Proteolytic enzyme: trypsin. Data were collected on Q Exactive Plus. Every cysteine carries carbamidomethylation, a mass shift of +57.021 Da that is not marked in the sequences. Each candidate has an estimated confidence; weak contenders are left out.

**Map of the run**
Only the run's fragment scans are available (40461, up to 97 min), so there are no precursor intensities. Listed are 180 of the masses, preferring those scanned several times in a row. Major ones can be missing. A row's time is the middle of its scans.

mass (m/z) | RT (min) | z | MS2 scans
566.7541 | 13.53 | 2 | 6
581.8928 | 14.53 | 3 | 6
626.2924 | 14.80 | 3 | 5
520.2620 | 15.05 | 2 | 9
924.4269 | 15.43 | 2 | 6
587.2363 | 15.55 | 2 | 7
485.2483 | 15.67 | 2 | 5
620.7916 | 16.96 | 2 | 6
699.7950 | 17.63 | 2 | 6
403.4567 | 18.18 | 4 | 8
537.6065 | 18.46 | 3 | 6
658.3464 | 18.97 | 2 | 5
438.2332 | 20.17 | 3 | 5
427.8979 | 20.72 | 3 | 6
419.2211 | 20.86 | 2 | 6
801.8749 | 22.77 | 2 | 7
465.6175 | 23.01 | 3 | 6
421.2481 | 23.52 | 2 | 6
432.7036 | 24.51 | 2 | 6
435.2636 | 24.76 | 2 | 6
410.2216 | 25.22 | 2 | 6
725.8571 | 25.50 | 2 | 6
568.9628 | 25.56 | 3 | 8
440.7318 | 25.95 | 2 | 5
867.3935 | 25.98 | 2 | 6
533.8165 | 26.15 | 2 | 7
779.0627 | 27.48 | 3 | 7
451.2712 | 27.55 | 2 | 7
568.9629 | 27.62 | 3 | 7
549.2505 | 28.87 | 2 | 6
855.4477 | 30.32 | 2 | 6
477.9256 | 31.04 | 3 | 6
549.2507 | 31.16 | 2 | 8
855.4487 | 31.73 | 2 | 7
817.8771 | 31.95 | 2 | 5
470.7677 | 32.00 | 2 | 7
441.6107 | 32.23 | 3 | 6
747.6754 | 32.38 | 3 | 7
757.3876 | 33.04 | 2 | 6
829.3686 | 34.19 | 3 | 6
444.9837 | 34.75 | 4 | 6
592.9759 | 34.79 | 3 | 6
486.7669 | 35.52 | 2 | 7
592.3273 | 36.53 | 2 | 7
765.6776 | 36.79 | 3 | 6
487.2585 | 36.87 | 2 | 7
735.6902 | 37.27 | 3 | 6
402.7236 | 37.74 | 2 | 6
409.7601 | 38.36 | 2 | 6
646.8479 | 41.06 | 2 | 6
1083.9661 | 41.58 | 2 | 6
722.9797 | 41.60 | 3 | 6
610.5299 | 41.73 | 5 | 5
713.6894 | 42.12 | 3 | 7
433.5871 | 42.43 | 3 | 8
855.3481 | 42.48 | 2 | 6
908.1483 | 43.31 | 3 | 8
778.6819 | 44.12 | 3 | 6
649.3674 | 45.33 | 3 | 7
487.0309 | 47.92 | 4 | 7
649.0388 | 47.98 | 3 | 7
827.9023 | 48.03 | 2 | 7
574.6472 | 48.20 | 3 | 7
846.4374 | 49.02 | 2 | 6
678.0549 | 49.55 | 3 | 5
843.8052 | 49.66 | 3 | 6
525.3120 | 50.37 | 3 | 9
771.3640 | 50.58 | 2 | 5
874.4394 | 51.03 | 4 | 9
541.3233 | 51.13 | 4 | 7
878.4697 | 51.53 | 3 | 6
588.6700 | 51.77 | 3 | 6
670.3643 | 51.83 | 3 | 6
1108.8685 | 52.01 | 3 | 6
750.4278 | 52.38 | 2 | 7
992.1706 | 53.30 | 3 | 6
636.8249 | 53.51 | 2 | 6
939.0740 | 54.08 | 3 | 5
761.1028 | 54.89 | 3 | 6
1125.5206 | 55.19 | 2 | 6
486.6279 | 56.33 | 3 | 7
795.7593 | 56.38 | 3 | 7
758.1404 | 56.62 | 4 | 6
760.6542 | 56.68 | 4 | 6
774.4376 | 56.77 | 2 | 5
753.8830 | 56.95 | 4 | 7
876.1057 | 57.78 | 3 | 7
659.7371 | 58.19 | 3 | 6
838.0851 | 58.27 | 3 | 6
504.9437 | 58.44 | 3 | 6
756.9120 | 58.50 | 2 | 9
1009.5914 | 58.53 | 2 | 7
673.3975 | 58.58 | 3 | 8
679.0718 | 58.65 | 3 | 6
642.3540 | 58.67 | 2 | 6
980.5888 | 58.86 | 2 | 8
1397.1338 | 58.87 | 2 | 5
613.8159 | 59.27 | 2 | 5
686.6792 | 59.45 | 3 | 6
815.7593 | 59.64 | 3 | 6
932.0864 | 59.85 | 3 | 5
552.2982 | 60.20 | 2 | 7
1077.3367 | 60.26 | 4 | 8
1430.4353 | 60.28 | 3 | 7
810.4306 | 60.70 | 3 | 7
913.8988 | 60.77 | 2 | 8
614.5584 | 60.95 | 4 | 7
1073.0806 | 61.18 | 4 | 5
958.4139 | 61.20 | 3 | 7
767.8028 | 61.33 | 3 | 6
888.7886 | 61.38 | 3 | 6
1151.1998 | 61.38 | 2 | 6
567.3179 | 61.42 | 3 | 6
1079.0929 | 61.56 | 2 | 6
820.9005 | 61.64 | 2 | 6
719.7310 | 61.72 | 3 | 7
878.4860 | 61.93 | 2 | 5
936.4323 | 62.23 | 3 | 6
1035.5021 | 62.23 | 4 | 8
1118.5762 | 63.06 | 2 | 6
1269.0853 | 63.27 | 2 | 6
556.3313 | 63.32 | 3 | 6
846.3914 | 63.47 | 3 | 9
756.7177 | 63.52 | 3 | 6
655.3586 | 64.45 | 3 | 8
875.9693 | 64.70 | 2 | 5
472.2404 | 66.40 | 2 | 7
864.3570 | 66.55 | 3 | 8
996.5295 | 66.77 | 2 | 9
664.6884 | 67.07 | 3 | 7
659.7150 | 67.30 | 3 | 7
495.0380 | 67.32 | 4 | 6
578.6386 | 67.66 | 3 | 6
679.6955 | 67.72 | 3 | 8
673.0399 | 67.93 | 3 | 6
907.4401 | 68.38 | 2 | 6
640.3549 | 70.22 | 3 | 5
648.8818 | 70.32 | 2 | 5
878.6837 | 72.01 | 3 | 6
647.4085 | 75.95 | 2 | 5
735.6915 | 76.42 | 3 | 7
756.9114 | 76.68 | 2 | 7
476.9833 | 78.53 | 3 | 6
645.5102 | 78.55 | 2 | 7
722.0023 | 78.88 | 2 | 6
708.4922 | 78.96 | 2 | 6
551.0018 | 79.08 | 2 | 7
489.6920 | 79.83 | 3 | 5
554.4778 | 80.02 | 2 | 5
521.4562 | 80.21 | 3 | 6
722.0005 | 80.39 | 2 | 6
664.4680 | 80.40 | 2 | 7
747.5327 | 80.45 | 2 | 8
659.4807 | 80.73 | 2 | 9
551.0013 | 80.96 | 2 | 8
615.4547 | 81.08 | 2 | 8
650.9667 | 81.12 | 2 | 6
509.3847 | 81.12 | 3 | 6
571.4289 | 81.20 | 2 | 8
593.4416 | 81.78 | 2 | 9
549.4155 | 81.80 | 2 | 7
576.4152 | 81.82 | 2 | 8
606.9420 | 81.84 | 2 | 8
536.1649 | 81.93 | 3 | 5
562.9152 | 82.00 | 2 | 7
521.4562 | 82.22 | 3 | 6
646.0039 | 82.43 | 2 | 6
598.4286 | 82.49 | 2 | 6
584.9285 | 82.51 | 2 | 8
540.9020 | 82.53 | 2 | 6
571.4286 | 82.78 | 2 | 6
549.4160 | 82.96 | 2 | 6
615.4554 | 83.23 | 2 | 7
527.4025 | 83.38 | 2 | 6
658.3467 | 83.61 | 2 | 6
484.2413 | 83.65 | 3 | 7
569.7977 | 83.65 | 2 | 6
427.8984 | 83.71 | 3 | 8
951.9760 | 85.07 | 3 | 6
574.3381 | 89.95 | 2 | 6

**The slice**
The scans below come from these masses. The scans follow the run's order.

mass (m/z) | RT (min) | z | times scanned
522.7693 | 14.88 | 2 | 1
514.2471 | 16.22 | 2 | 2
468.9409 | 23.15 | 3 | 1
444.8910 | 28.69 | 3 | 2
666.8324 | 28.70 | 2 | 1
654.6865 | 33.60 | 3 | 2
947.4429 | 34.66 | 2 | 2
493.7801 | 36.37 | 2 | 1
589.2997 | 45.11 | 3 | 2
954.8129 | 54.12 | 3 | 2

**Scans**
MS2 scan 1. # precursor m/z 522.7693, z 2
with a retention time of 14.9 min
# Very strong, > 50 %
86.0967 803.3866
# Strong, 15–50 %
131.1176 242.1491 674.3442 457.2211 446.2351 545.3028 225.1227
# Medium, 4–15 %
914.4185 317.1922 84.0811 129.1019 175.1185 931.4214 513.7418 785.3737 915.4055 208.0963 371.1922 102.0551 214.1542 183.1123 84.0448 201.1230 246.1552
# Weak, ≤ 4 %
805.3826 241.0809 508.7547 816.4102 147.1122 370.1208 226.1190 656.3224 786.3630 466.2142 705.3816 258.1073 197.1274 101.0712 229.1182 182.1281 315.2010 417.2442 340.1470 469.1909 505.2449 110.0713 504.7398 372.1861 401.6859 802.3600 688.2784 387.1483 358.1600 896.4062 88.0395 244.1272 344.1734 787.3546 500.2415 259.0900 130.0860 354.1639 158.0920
Top hit: LQEEVEAAR
Estimated confidence: 0.99
Alternative assignments: none found
Assigned peaks:
175.1185	y1
246.1552	y2
317.1922	y3
446.2351	y4
545.3028	y5
674.3442	y6
803.3866	y7
242.1491	b2
371.1922	b3
158.0920	y1-NH3
785.3737	y7-H2O
786.3630	y7-NH3
914.4185	y8-NH3
457.2211	y8-H2O^2+
225.1227	b2-NH3
354.1639	b3-NH3
214.1542	a2
201.1230	internal-EV-CO
229.1182	internal-EV
241.0809	internal-EE-H2O
258.1073	internal-QE
259.0900	internal-EE
340.1470	internal-EEV-H2O
358.1600	internal-EEV
387.1483	internal-QEE
84.0448	immonium E-H2O
86.0967	immonium L/I
101.0712	immonium Q
102.0551	immonium E

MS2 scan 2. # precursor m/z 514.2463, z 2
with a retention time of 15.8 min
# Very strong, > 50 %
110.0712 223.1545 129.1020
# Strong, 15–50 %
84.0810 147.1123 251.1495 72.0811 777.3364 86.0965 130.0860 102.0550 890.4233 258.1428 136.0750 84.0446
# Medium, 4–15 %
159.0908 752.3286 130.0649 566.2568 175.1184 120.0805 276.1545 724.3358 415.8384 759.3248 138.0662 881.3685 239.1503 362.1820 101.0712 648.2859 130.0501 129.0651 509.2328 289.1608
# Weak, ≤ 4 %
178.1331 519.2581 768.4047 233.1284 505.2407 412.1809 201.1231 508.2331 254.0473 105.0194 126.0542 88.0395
Top hit: HIEEGWEK
Estimated confidence: 0.99
Alternative assignments: none found
Assigned peaks:
147.1123	y1
276.1545	y2
519.2581	y4
648.2859	y5
777.3364	y6
890.4233	y7
251.1495	b2
509.2328	b4
566.2568	b5
752.3286	b6
881.3685	b7
129.1020	y1-H2O
130.0860	y1-NH3
258.1428	y2-H2O
759.3248	y6-H2O
362.1820	b3-H2O
223.1545	a2
724.3358	a6
505.2407	precursor-H2O^2+
84.0446	immonium E-H2O
84.0810	immonium K-NH3
86.0965	immonium L/I
102.0550	immonium E
110.0712	immonium H
159.0908	immonium W

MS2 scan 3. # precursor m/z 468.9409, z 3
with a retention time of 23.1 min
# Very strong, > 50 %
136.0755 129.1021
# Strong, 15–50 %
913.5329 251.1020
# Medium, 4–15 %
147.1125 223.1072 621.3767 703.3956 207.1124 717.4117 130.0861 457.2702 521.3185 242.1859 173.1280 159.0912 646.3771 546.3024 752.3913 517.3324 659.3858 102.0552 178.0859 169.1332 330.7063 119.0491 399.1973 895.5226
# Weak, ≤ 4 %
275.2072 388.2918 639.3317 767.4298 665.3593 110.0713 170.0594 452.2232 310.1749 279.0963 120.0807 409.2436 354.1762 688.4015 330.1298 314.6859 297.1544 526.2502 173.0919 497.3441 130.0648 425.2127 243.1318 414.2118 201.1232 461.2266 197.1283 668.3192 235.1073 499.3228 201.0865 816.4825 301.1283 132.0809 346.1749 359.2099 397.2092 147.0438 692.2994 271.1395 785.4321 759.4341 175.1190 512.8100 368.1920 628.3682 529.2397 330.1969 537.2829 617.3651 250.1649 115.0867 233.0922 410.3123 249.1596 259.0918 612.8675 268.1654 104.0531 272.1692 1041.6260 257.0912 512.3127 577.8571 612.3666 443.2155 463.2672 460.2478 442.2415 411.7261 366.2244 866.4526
Top hit: YSLKPVAEELKK
Estimated confidence: 0.99
Alternative assignments: none found
Assigned peaks:
147.1125	y1
275.2072	y2
388.2918	y3
517.3324	y4
646.3771	y5
717.4117	y6
359.2099	y6^2+
816.4825	y7
913.5329	y8
457.2702	y8^2+
1041.6260	y9
521.3185	y9^2+
577.8571	y10^2+
621.3767	y11^2+
251.1020	b2
688.4015	b6
759.4341	b7
129.1021	y1-H2O
130.0861	y1-NH3
499.3228	y4-H2O
250.1649	y4-H2O^2+
628.3682	y5-H2O
314.6859	y5-H2O^2+
895.5226	y8-H2O
512.3127	y9-H2O^2+
512.8100	y9-NH3^2+
612.3666	y11-H2O^2+
612.8675	y11-NH3^2+
233.0922	b2-H2O
346.1749	b3-H2O
223.1072	a2
463.2672	precursor-NH3^3+
169.1332	internal-PV-CO
173.0919	internal-AE-CO
173.1280	internal-SL-CO
197.1283	internal-PV
201.0865	internal-AE
201.1232	internal-SL
242.1859	internal-LK
243.1318	internal-EL
259.0918	internal-EE
268.1654	internal-PVA
330.1298	internal-AEE
397.2092	internal-PVAE
443.2155	internal-AEEL
526.2502	internal-PVAEE
639.3317	internal-PVAEEL
102.0552	immonium E
136.0755	immonium Y

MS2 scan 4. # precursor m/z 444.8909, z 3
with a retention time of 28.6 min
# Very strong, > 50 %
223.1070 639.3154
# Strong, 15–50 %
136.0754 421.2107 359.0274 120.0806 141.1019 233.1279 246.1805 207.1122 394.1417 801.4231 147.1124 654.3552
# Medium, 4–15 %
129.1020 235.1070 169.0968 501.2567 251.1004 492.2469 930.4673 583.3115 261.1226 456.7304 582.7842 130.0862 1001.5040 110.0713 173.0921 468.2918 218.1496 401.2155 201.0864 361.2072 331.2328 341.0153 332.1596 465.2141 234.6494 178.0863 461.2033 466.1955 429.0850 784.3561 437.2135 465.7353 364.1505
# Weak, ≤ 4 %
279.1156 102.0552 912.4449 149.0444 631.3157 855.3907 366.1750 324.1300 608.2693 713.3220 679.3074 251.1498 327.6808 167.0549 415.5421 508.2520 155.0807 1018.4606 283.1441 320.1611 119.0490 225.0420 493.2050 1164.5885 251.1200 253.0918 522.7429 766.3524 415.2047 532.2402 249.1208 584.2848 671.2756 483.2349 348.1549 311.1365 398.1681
Top hit: APYAEFADHLAK
Estimated confidence: 0.99
Alternative assignments: none found
Assigned peaks:
147.1124	y1
218.1496	y2
331.2328	y3
468.2918	y4
234.6494	y4^2+
654.3552	y6
327.6808	y6^2+
801.4231	y7
401.2155	y7^2+
930.4673	y8
465.7353	y8^2+
1001.5040	y9
501.2567	y9^2+
582.7842	y10^2+
631.3157	y11^2+
421.2107	y11^3+
169.0968	b2
332.1596	b3
532.2402	b5
679.3074	b6
129.1020	y1-H2O
130.0862	y1-NH3
456.7304	y8-H2O^2+
492.2469	y9-H2O^2+
141.1019	a2
324.1300	internal-ADH
348.1549	internal-AEF
364.1505	internal-YAE
366.1750	internal-DHL
437.2135	internal-ADHL
461.2033	internal-PYAE
608.2693	internal-PYAEF
102.0552	immonium E
110.0713	immonium H
120.0806	immonium F
136.0754	immonium Y

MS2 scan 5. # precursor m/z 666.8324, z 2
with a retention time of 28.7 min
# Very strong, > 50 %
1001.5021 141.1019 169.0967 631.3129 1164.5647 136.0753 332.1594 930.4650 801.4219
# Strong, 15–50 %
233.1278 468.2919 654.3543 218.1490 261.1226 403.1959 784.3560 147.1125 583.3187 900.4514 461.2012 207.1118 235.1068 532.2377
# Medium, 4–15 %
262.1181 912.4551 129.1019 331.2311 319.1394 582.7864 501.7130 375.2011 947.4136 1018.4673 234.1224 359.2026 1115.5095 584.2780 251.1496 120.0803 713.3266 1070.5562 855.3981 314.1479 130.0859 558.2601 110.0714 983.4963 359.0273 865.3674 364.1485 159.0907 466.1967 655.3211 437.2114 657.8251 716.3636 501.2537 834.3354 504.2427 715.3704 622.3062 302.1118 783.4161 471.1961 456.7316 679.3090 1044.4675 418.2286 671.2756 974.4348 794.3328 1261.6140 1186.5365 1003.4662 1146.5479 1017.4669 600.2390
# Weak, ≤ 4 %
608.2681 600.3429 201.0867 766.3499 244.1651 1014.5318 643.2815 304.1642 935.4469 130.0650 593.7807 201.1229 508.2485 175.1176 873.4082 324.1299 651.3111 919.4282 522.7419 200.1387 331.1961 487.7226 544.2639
Same neutral mass as scan 4, at another charge and at about the same time. Shared peaks include that scan's y4, y6, y7, y8, y9, y9^2+, y10^2+ and y11^2+.
Top hit: APYAEFADHLAK
Estimated confidence: 0.99
Alternative assignments: none found
Assigned peaks:
147.1125	y1
218.1490	y2
331.2311	y3
468.2919	y4
583.3187	y5
654.3543	y6
801.4219	y7
930.4650	y8
1001.5021	y9
501.2537	y9^2+
1164.5647	y10
582.7864	y10^2+
1261.6140	y11
631.3129	y11^2+
169.0967	b2
332.1594	b3
403.1959	b4
532.2377	b5
679.3090	b6
865.3674	b8
501.7130	b9^2+
1115.5095	b10
558.2601	b10^2+
593.7807	b11^2+
129.1019	y1-H2O
130.0859	y1-NH3
200.1387	y2-H2O
201.1229	y2-NH3
783.4161	y7-H2O
912.4551	y8-H2O
456.7316	y8-H2O^2+
983.4963	y9-H2O
1146.5479	y10-H2O
622.3062	y11-H2O^2+
314.1479	b3-H2O
141.1019	a2
304.1642	a3
375.2011	a4
504.2427	a5
651.3111	a6
657.8251	precursor-H2O^2+
201.0867	internal-AE
207.1118	internal-YA-CO
233.1278	internal-PY-CO
235.1068	internal-YA
251.1496	internal-HL
261.1226	internal-PY
324.1299	internal-ADH
364.1485	internal-YAE
437.2114	internal-ADHL
461.2012	internal-PYAE
471.1961	internal-FADH
608.2681	internal-PYAEF
110.0714	immonium H
120.0803	immonium F
136.0753	immonium Y
Apparently also in the isolation window: NFGIGQDIQPSR, 2+, precursor 666.34. Ions: y1 175.1176, b2 262.1181, b3 319.1394, y3 359.2026, y5 600.3429, y6 715.3704, y8 900.4514, y10 1070.5562

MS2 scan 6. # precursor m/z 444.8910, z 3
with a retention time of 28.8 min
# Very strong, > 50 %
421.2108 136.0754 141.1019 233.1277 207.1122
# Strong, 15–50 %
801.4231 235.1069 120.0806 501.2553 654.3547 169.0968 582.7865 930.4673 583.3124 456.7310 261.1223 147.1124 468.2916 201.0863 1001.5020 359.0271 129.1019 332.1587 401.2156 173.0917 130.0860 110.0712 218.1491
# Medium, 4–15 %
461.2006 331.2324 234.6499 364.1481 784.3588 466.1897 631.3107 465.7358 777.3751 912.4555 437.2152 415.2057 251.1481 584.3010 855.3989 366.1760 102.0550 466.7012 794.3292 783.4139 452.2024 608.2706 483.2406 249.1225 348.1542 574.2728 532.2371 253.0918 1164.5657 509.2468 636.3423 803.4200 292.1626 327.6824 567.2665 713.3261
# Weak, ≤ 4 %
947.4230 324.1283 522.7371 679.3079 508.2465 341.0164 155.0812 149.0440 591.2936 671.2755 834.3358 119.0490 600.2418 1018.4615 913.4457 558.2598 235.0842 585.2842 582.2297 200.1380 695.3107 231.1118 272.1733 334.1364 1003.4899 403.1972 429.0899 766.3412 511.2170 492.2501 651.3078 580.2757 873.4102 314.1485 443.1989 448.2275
Same precursor as scan 4 and at about the same time. Shared peaks include scan 4's y7^2+, y8, y8^2+, y9, y9^2+, y10^2+, y11^2+ and y11^3+.
Top hit: APYAEFADHLAK
Estimated confidence: 0.99
Alternative assignments: none found
Assigned peaks:
147.1124	y1
218.1491	y2
331.2324	y3
468.2916	y4
234.6499	y4^2+
583.3124	y5
292.1626	y5^2+
654.3547	y6
327.6824	y6^2+
801.4231	y7
401.2156	y7^2+
930.4673	y8
465.7358	y8^2+
1001.5020	y9
501.2553	y9^2+
1164.5657	y10
582.7865	y10^2+
631.3107	y11^2+
421.2108	y11^3+
169.0968	b2
332.1587	b3
403.1972	b4
532.2371	b5
679.3079	b6
558.2598	b10^2+
129.1019	y1-H2O
130.0860	y1-NH3
200.1380	y2-H2O
636.3423	y6-H2O
783.4139	y7-H2O
912.4555	y8-H2O
913.4457	y8-NH3
456.7310	y8-H2O^2+
492.2501	y9-H2O^2+
574.2728	y10-NH3^2+
314.1485	b3-H2O
141.1019	a2
651.3078	a6
173.0917	internal-AE-CO
201.0863	internal-AE
207.1122	internal-YA-CO
233.1277	internal-PY-CO
235.1069	internal-YA
251.1481	internal-HL
253.0918	internal-DH
261.1223	internal-PY
324.1283	internal-ADH
334.1364	internal-FAD
348.1542	internal-AEF
364.1481	internal-YAE
366.1760	internal-DHL
437.2152	internal-ADHL
461.2006	internal-PYAE
511.2170	internal-YAEF
608.2706	internal-PYAEF
102.0550	immonium E
110.0712	immonium H
120.0806	immonium F
136.0754	immonium Y

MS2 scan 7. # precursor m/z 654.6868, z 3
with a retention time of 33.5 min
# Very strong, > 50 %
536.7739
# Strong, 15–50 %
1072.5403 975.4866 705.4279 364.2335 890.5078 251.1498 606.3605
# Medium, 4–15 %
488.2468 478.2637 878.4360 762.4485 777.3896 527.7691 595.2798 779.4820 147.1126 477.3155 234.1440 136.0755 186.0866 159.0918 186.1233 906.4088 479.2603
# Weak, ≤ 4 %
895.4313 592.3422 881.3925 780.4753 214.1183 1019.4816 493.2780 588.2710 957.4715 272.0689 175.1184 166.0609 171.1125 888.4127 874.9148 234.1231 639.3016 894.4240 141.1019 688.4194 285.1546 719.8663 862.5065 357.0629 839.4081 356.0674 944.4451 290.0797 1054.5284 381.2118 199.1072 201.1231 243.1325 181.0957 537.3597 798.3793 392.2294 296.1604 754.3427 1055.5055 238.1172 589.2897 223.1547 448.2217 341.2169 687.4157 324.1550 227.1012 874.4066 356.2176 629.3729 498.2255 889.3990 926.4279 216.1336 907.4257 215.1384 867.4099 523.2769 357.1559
Top hit: LHIIEVGQPPTGNQPFSK
Estimated confidence: 0.99
Alternative assignments: none found
Assigned peaks:
147.1126	y1
234.1440	y2
381.2118	y3
478.2637	y4
777.3896	y7
878.4360	y8
975.4866	y9
488.2468	y9^2+
1072.5403	y10
536.7739	y10^2+
251.1498	b2
364.2335	b3
477.3155	b4
606.3605	b5
705.4279	b6
762.4485	b7
890.5078	b8
216.1336	y2-H2O
957.4715	y9-H2O
1054.5284	y10-H2O
1055.5055	y10-NH3
527.7691	y10-H2O^2+
687.4157	b6-H2O
223.1547	a2
862.5065	a8
171.1125	internal-PT-CO
181.0957	internal-PT-H2O
186.0866	internal-GQ
199.1072	internal-PT
215.1384	internal-IE-CO
243.1325	internal-IE
285.1546	internal-VGQ
296.1604	internal-PPT
356.2176	internal-IIE
493.2780	internal-HIIE
595.2798	internal-PPTGNQ

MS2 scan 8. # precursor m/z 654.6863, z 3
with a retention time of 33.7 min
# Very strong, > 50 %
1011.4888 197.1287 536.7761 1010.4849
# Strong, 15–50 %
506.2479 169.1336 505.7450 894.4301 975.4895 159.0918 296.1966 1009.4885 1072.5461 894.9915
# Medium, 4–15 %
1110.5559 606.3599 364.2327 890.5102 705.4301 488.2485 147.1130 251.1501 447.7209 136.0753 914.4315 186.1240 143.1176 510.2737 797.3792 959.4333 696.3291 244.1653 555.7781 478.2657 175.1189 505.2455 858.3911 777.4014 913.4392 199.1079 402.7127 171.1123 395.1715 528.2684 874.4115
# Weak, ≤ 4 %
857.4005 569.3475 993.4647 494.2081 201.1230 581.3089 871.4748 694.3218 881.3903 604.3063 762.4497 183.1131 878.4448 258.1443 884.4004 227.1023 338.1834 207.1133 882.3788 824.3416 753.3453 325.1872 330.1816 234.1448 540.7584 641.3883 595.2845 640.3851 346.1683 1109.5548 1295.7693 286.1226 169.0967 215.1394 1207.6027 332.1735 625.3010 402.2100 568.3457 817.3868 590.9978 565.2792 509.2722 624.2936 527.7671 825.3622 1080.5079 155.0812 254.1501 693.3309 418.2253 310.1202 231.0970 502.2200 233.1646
Same precursor as scan 7 and at about the same time. Shared peaks include scan 7's y1, y2, y4, y8, y9, y9^2+, y10 and y10^2+.
Top hit: LHIIEVGQPPTGNQPFSK
Estimated confidence: 0.99
Alternative assignments: none found
Assigned peaks:
147.1130	y1
234.1448	y2
478.2657	y4
878.4448	y8
975.4895	y9
488.2485	y9^2+
1072.5461	y10
536.7761	y10^2+
251.1501	b2
364.2327	b3
606.3599	b5
705.4301	b6
762.4497	b7
890.5102	b8
527.7671	y10-H2O^2+
595.2845	internal-PPTGNQ

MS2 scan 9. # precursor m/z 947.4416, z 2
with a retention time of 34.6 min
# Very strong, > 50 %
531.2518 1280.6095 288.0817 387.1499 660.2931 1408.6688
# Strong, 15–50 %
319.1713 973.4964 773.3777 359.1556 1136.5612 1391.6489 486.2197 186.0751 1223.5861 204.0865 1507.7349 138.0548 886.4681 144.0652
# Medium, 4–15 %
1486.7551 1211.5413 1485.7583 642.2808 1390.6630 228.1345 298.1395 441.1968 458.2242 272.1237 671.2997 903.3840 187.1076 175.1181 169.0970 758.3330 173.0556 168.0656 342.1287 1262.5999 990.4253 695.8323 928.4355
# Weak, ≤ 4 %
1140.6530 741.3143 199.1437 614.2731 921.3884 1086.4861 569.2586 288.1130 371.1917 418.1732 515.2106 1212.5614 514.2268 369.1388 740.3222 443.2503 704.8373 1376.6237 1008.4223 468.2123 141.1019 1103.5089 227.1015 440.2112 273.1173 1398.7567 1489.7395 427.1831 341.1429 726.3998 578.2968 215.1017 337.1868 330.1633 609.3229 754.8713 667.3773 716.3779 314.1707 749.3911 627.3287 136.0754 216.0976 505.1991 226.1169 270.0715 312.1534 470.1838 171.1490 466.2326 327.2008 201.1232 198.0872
Top hit: DGDVVQGSYSLIEPDGSR
Estimated confidence: 0.50
Alternative assignments: DGDVVQGSYSLLEPDGSR, probability 0.50
Mass alone cannot separate the I and L versions.
Assigned peaks (first sequence):
175.1181	y1
319.1713	y3
531.2518	y5
660.2931	y6
773.3777	y7
886.4681	y8
973.4964	y9
1136.5612	y10
1223.5861	y11
1280.6095	y12
1408.6688	y13
704.8373	y13^2+
1507.7349	y14
173.0556	b2
288.0817	b3
387.1499	b4
486.2197	b5
614.2731	b6
671.2997	b7
758.3330	b8
921.3884	b9
1008.4223	b10
514.2268	y5-NH3
642.2808	y6-H2O
1262.5999	y12-H2O
1390.6630	y13-H2O
1391.6489	y13-NH3
695.8323	y13-H2O^2+
1489.7395	y14-H2O
270.0715	b3-H2O
369.1388	b4-H2O
468.2123	b5-H2O
740.3222	b8-H2O
903.3840	b9-H2O
1103.5089	b11-H2O
359.1556	a4
458.2242	a5
171.1490	internal-VV-CO
187.1076	internal-DV-CO
199.1437	internal-VV
201.1232	internal-SL
215.1017	internal-DV
227.1015	internal-EP
228.1345	internal-VQ
272.1237	internal-GDV
273.1173	internal-QGS
314.1707	internal-DVV
327.2008	internal-VVQ
342.1287	internal-EPD
371.1917	internal-GDVV
443.2503	internal-SLIE
136.0754	immonium Y

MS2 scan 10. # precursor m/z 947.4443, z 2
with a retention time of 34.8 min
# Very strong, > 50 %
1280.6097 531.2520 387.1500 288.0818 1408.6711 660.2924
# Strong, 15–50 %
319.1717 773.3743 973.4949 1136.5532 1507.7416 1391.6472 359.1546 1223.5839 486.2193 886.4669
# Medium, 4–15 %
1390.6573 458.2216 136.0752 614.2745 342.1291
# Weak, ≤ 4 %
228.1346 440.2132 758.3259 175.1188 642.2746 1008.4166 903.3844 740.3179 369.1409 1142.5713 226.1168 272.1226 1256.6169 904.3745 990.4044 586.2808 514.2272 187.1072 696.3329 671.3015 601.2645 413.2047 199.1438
Top hit: DGDVVQGSYSLIEPDGSR
Estimated confidence: 0.50
Alternative assignments: DGDVVQGSYSLLEPDGSR, probability 0.50
Mass alone cannot separate the I and L versions.
Assigned peaks (first sequence):
175.1188	y1
319.1717	y3
531.2520	y5
660.2924	y6
773.3743	y7
886.4669	y8
973.4949	y9
1136.5532	y10
1223.5839	y11
1280.6097	y12
1408.6711	y13
1507.7416	y14
288.0818	b3
387.1500	b4
486.2193	b5
614.2745	b6
671.3015	b7
758.3259	b8
1008.4166	b10
514.2272	y5-NH3
642.2746	y6-H2O
1390.6573	y13-H2O
1391.6472	y13-NH3
696.3329	y13-NH3^2+
369.1409	b4-H2O
740.3179	b8-H2O
903.3844	b9-H2O
904.3745	b9-NH3
990.4044	b10-H2O
359.1546	a4
458.2216	a5
586.2808	a6
199.1438	internal-VV
228.1346	internal-VQ
272.1226	internal-GDV
342.1291	internal-EPD
136.0752	immonium Y

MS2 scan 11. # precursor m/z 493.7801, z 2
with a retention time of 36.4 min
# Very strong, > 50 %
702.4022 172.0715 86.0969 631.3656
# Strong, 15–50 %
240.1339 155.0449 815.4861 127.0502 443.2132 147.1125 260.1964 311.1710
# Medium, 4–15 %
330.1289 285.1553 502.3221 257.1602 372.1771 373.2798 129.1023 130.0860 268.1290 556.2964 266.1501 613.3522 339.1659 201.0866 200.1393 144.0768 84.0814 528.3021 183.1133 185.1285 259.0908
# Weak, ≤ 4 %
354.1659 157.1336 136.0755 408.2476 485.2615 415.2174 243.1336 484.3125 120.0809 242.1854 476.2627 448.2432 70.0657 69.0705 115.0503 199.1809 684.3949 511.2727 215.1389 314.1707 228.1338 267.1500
Top hit: GNIAEELLK
Estimated confidence: 0.99
Alternative assignments: none found
Assigned peaks:
147.1125	y1
260.1964	y2
373.2798	y3
502.3221	y4
631.3656	y5
702.4022	y6
815.4861	y7
408.2476	y7^2+
172.0715	b2
285.1553	b3
129.1023	y1-H2O
130.0860	y1-NH3
242.1854	y2-H2O
484.3125	y4-H2O
613.3522	y5-H2O
684.3949	y6-H2O
155.0449	b2-NH3
268.1290	b3-NH3
339.1659	b4-NH3
144.0768	a2
257.1602	a3
485.2615	precursor-NH3^2+
157.1336	internal-IA-CO
185.1285	internal-IA
200.1393	internal-NI-CO
201.0866	internal-AE
215.1389	internal-EL-CO
228.1338	internal-NI
243.1336	internal-EL
259.0908	internal-EE
314.1707	internal-IAE
330.1289	internal-AEE
354.1659	internal-EEL-H2O
372.1771	internal-EEL
443.2132	internal-IAEE
84.0814	immonium K-NH3
86.0969	immonium L/I

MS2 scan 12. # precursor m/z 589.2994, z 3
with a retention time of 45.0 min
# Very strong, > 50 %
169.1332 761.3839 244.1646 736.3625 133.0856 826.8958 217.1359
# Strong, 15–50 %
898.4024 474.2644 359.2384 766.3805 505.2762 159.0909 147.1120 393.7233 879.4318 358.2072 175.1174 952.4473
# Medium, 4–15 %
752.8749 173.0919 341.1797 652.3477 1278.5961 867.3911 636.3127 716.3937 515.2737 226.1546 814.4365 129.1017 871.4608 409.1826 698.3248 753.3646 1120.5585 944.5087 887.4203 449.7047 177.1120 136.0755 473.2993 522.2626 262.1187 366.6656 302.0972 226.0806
Top hit: LMNRLWGENFFNPK
Estimated confidence: 0.99
Alternative assignments: none found
Assigned peaks:
147.1120	y1
244.1646	y2
358.2072	y3
505.2762	y4
652.3477	y5
766.3805	y6
952.4473	y8
761.3839	y12^2+
826.8958	y13^2+
515.2737	b4
814.4365	b6
871.4608	b7
129.1017	y1-H2O
226.1546	y2-H2O
341.1797	y3-NH3
217.1359	a2
262.1187	internal-NF
159.0909	immonium W
Apparently also in the isolation window: AEAHINFDMFDDAIR, 3+, precursor 588.94. Ions: y1 175.1174, y3 359.2384, b4 409.1826, y4 474.2644, b5 522.2626, y6 736.3625, b8 898.4024

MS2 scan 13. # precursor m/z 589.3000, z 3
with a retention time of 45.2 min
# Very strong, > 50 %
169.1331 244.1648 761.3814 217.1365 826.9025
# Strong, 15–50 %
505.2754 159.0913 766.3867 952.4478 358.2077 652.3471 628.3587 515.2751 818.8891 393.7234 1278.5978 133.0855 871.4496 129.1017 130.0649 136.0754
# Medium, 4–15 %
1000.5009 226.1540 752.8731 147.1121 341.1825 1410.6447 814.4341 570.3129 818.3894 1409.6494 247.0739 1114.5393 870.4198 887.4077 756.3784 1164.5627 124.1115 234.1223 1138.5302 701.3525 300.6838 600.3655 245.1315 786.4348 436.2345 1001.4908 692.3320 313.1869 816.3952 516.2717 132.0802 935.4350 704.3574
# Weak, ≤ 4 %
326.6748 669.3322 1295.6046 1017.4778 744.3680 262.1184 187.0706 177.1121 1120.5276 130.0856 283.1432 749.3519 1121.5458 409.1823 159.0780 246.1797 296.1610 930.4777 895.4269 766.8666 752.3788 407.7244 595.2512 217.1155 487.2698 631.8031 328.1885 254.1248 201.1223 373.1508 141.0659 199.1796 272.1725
Same precursor as scan 12 and at about the same time. The peaks in common include scan 12's y2, y3, y4, y5, y6, y8, y12^2+ and y13^2+.
Top hit: LMNRLWGENFFNPK
Estimated confidence: 0.99
Alternative assignments: none found
Assigned peaks:
147.1121	y1
244.1648	y2
358.2077	y3
505.2754	y4
652.3471	y5
326.6748	y5^2+
766.3867	y6
895.4269	y7
952.4478	y8
1138.5302	y9
704.3574	y11^2+
761.3814	y12^2+
826.9025	y13^2+
245.1315	b2
515.2751	b4
628.3587	b5
814.4341	b6
407.7244	b6^2+
871.4496	b7
436.2345	b7^2+
1000.5009	b8
1114.5393	b9
129.1017	y1-H2O
130.0856	y1-NH3
226.1540	y2-H2O
341.1825	y3-NH3
749.3519	y6-NH3
1120.5276	y9-H2O
752.3788	y12-H2O^2+
818.3894	y13-NH3^2+
217.1365	a2
600.3655	a5
187.0706	internal-GE
234.1223	internal-NF-CO
262.1184	internal-NF
373.1508	internal-WGE
570.3129	internal-NRLW
159.0913	immonium W
818.8891	y13-NH3^2+ isotope

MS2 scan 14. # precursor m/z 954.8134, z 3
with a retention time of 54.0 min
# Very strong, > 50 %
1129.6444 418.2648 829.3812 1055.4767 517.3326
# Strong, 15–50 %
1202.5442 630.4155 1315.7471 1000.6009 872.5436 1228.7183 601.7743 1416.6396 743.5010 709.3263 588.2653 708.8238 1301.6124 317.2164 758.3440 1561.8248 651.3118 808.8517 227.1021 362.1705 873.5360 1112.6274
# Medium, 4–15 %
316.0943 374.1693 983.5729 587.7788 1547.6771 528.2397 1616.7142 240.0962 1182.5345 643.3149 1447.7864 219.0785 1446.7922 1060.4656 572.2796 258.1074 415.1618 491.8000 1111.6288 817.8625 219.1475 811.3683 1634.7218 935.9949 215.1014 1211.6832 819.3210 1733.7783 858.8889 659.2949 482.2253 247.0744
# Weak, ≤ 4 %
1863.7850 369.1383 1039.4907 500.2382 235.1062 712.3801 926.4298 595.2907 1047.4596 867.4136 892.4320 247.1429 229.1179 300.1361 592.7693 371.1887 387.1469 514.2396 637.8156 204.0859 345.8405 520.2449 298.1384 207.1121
Top hit: YASIHADAPEFVDMSVEQEILVTGIK
Estimated confidence: 0.99
Alternative assignments: none found
Assigned peaks:
317.2164	y3
418.2648	y4
517.3326	y5
630.4155	y6
743.5010	y7
872.5436	y8
1000.6009	y9
1129.6444	y10
1228.7183	y11
1315.7471	y12
1446.7922	y13
235.1062	b2
572.2796	b5
643.3149	b6
758.3440	b7
829.3812	b8
926.4298	b9
1055.4767	b10
528.2397	b10^2+
1202.5442	b11
601.7743	b11^2+
1301.6124	b12
651.3118	b12^2+
1416.6396	b13
708.8238	b13^2+
1547.6771	b14
1634.7218	b15
817.8625	b15^2+
1733.7783	b16
1060.4656	b19^2+
983.5729	y9-NH3
491.8000	y9-H2O^2+
1111.6288	y10-H2O
1211.6832	y11-NH3
811.3683	b8-H2O
592.7693	b11-H2O^2+
1616.7142	b15-H2O
808.8517	b15-H2O^2+
207.1121	a2
215.1014	internal-VD
219.0785	internal-MS
219.1475	internal-FV-CO
227.1021	internal-PE
229.1179	internal-VE
240.0962	internal-EQ-H2O
247.0744	internal-DM
247.1429	internal-FV
258.1074	internal-EQ
298.1384	internal-APE
362.1705	internal-FVD
369.1383	internal-EQE-H2O
371.1887	internal-QEI
374.1693	internal-PEF
387.1469	internal-EQE
588.2653	internal-PEFVD
709.3263	b13^2+ isotope
1447.7864	y13 isotope

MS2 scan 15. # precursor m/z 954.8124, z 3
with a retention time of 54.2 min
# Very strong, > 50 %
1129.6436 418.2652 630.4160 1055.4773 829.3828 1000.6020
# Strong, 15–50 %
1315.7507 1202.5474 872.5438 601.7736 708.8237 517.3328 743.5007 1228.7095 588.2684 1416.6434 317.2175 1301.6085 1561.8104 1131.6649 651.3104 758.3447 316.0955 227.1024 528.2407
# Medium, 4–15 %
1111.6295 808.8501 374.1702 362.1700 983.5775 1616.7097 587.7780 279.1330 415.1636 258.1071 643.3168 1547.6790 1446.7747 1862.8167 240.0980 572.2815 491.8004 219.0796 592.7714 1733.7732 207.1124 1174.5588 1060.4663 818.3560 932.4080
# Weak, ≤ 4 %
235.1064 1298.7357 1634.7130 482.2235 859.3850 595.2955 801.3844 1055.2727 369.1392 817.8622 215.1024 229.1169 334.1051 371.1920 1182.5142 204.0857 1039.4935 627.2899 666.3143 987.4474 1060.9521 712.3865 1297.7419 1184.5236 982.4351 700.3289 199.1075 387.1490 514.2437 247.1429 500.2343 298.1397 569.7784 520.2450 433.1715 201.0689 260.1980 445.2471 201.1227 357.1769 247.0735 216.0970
The same precursor as scan 14 and at about the same time. Shared peaks include that scan's y6, y7, y8, y9, y10, y11, y12 and y13.
Top hit: YASIHADAPEFVDMSVEQEILVTGIK
Estimated confidence: 0.99
Alternative assignments: none found
Assigned peaks:
260.1980	y2
317.2175	y3
418.2652	y4
517.3328	y5
630.4160	y6
743.5007	y7
872.5438	y8
1000.6020	y9
1129.6436	y10
1228.7095	y11
1315.7507	y12
1446.7747	y13
1561.8104	y14
235.1064	b2
572.2815	b5
643.3168	b6
758.3447	b7
829.3828	b8
1055.4773	b10
528.2407	b10^2+
1202.5474	b11
601.7736	b11^2+
1301.6085	b12
651.3104	b12^2+
1416.6434	b13
708.8237	b13^2+
1547.6790	b14
1634.7130	b15
817.8622	b15^2+
1733.7732	b16
1862.8167	b17
1060.4663	b19^2+
201.1227	y4-NH3^2+
983.5775	y9-NH3
491.8004	y9-H2O^2+
1111.6295	y10-H2O
1297.7419	y12-H2O
1184.5236	b11-H2O
592.7714	b11-H2O^2+
1616.7097	b15-H2O
808.8501	b15-H2O^2+
207.1124	a2
801.3844	a8
199.1075	internal-PE-CO
201.0689	internal-MS-H2O
215.1024	internal-VD
219.0796	internal-MS
227.1024	internal-PE
229.1169	internal-VE
240.0980	internal-EQ-H2O
247.0735	internal-DM
247.1429	internal-FV
258.1071	internal-EQ
298.1397	internal-APE
316.0955	internal-DMS-H2O
334.1051	internal-DMS
357.1769	internal-VEQ
362.1700	internal-FVD
369.1392	internal-EQE-H2O
371.1920	internal-QEI
374.1702	internal-PEF
387.1490	internal-EQE
433.1715	internal-VDMS
500.2343	internal-EQEI
588.2684	internal-PEFVD
1298.7357	y12-H2O isotope

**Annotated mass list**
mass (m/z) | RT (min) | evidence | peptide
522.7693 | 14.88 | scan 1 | LQEEVEAAR
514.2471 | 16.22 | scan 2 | HIEEGWEK
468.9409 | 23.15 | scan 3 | YSLKPVAEELKK
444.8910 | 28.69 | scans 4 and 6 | APYAEFADHLAK
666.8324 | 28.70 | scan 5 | APYAEFADHLAK
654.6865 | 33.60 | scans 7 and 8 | LHIIEVGQPPTGNQPFSK
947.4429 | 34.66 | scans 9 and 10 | DGDVVQGSYSLIEPDGSR (I or L uncertain)
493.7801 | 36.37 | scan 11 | GNIAEELLK
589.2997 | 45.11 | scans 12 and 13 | LMNRLWGENFFNPK
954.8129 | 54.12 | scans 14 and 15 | YASIHADAPEFVDMSVEQEILVTGIK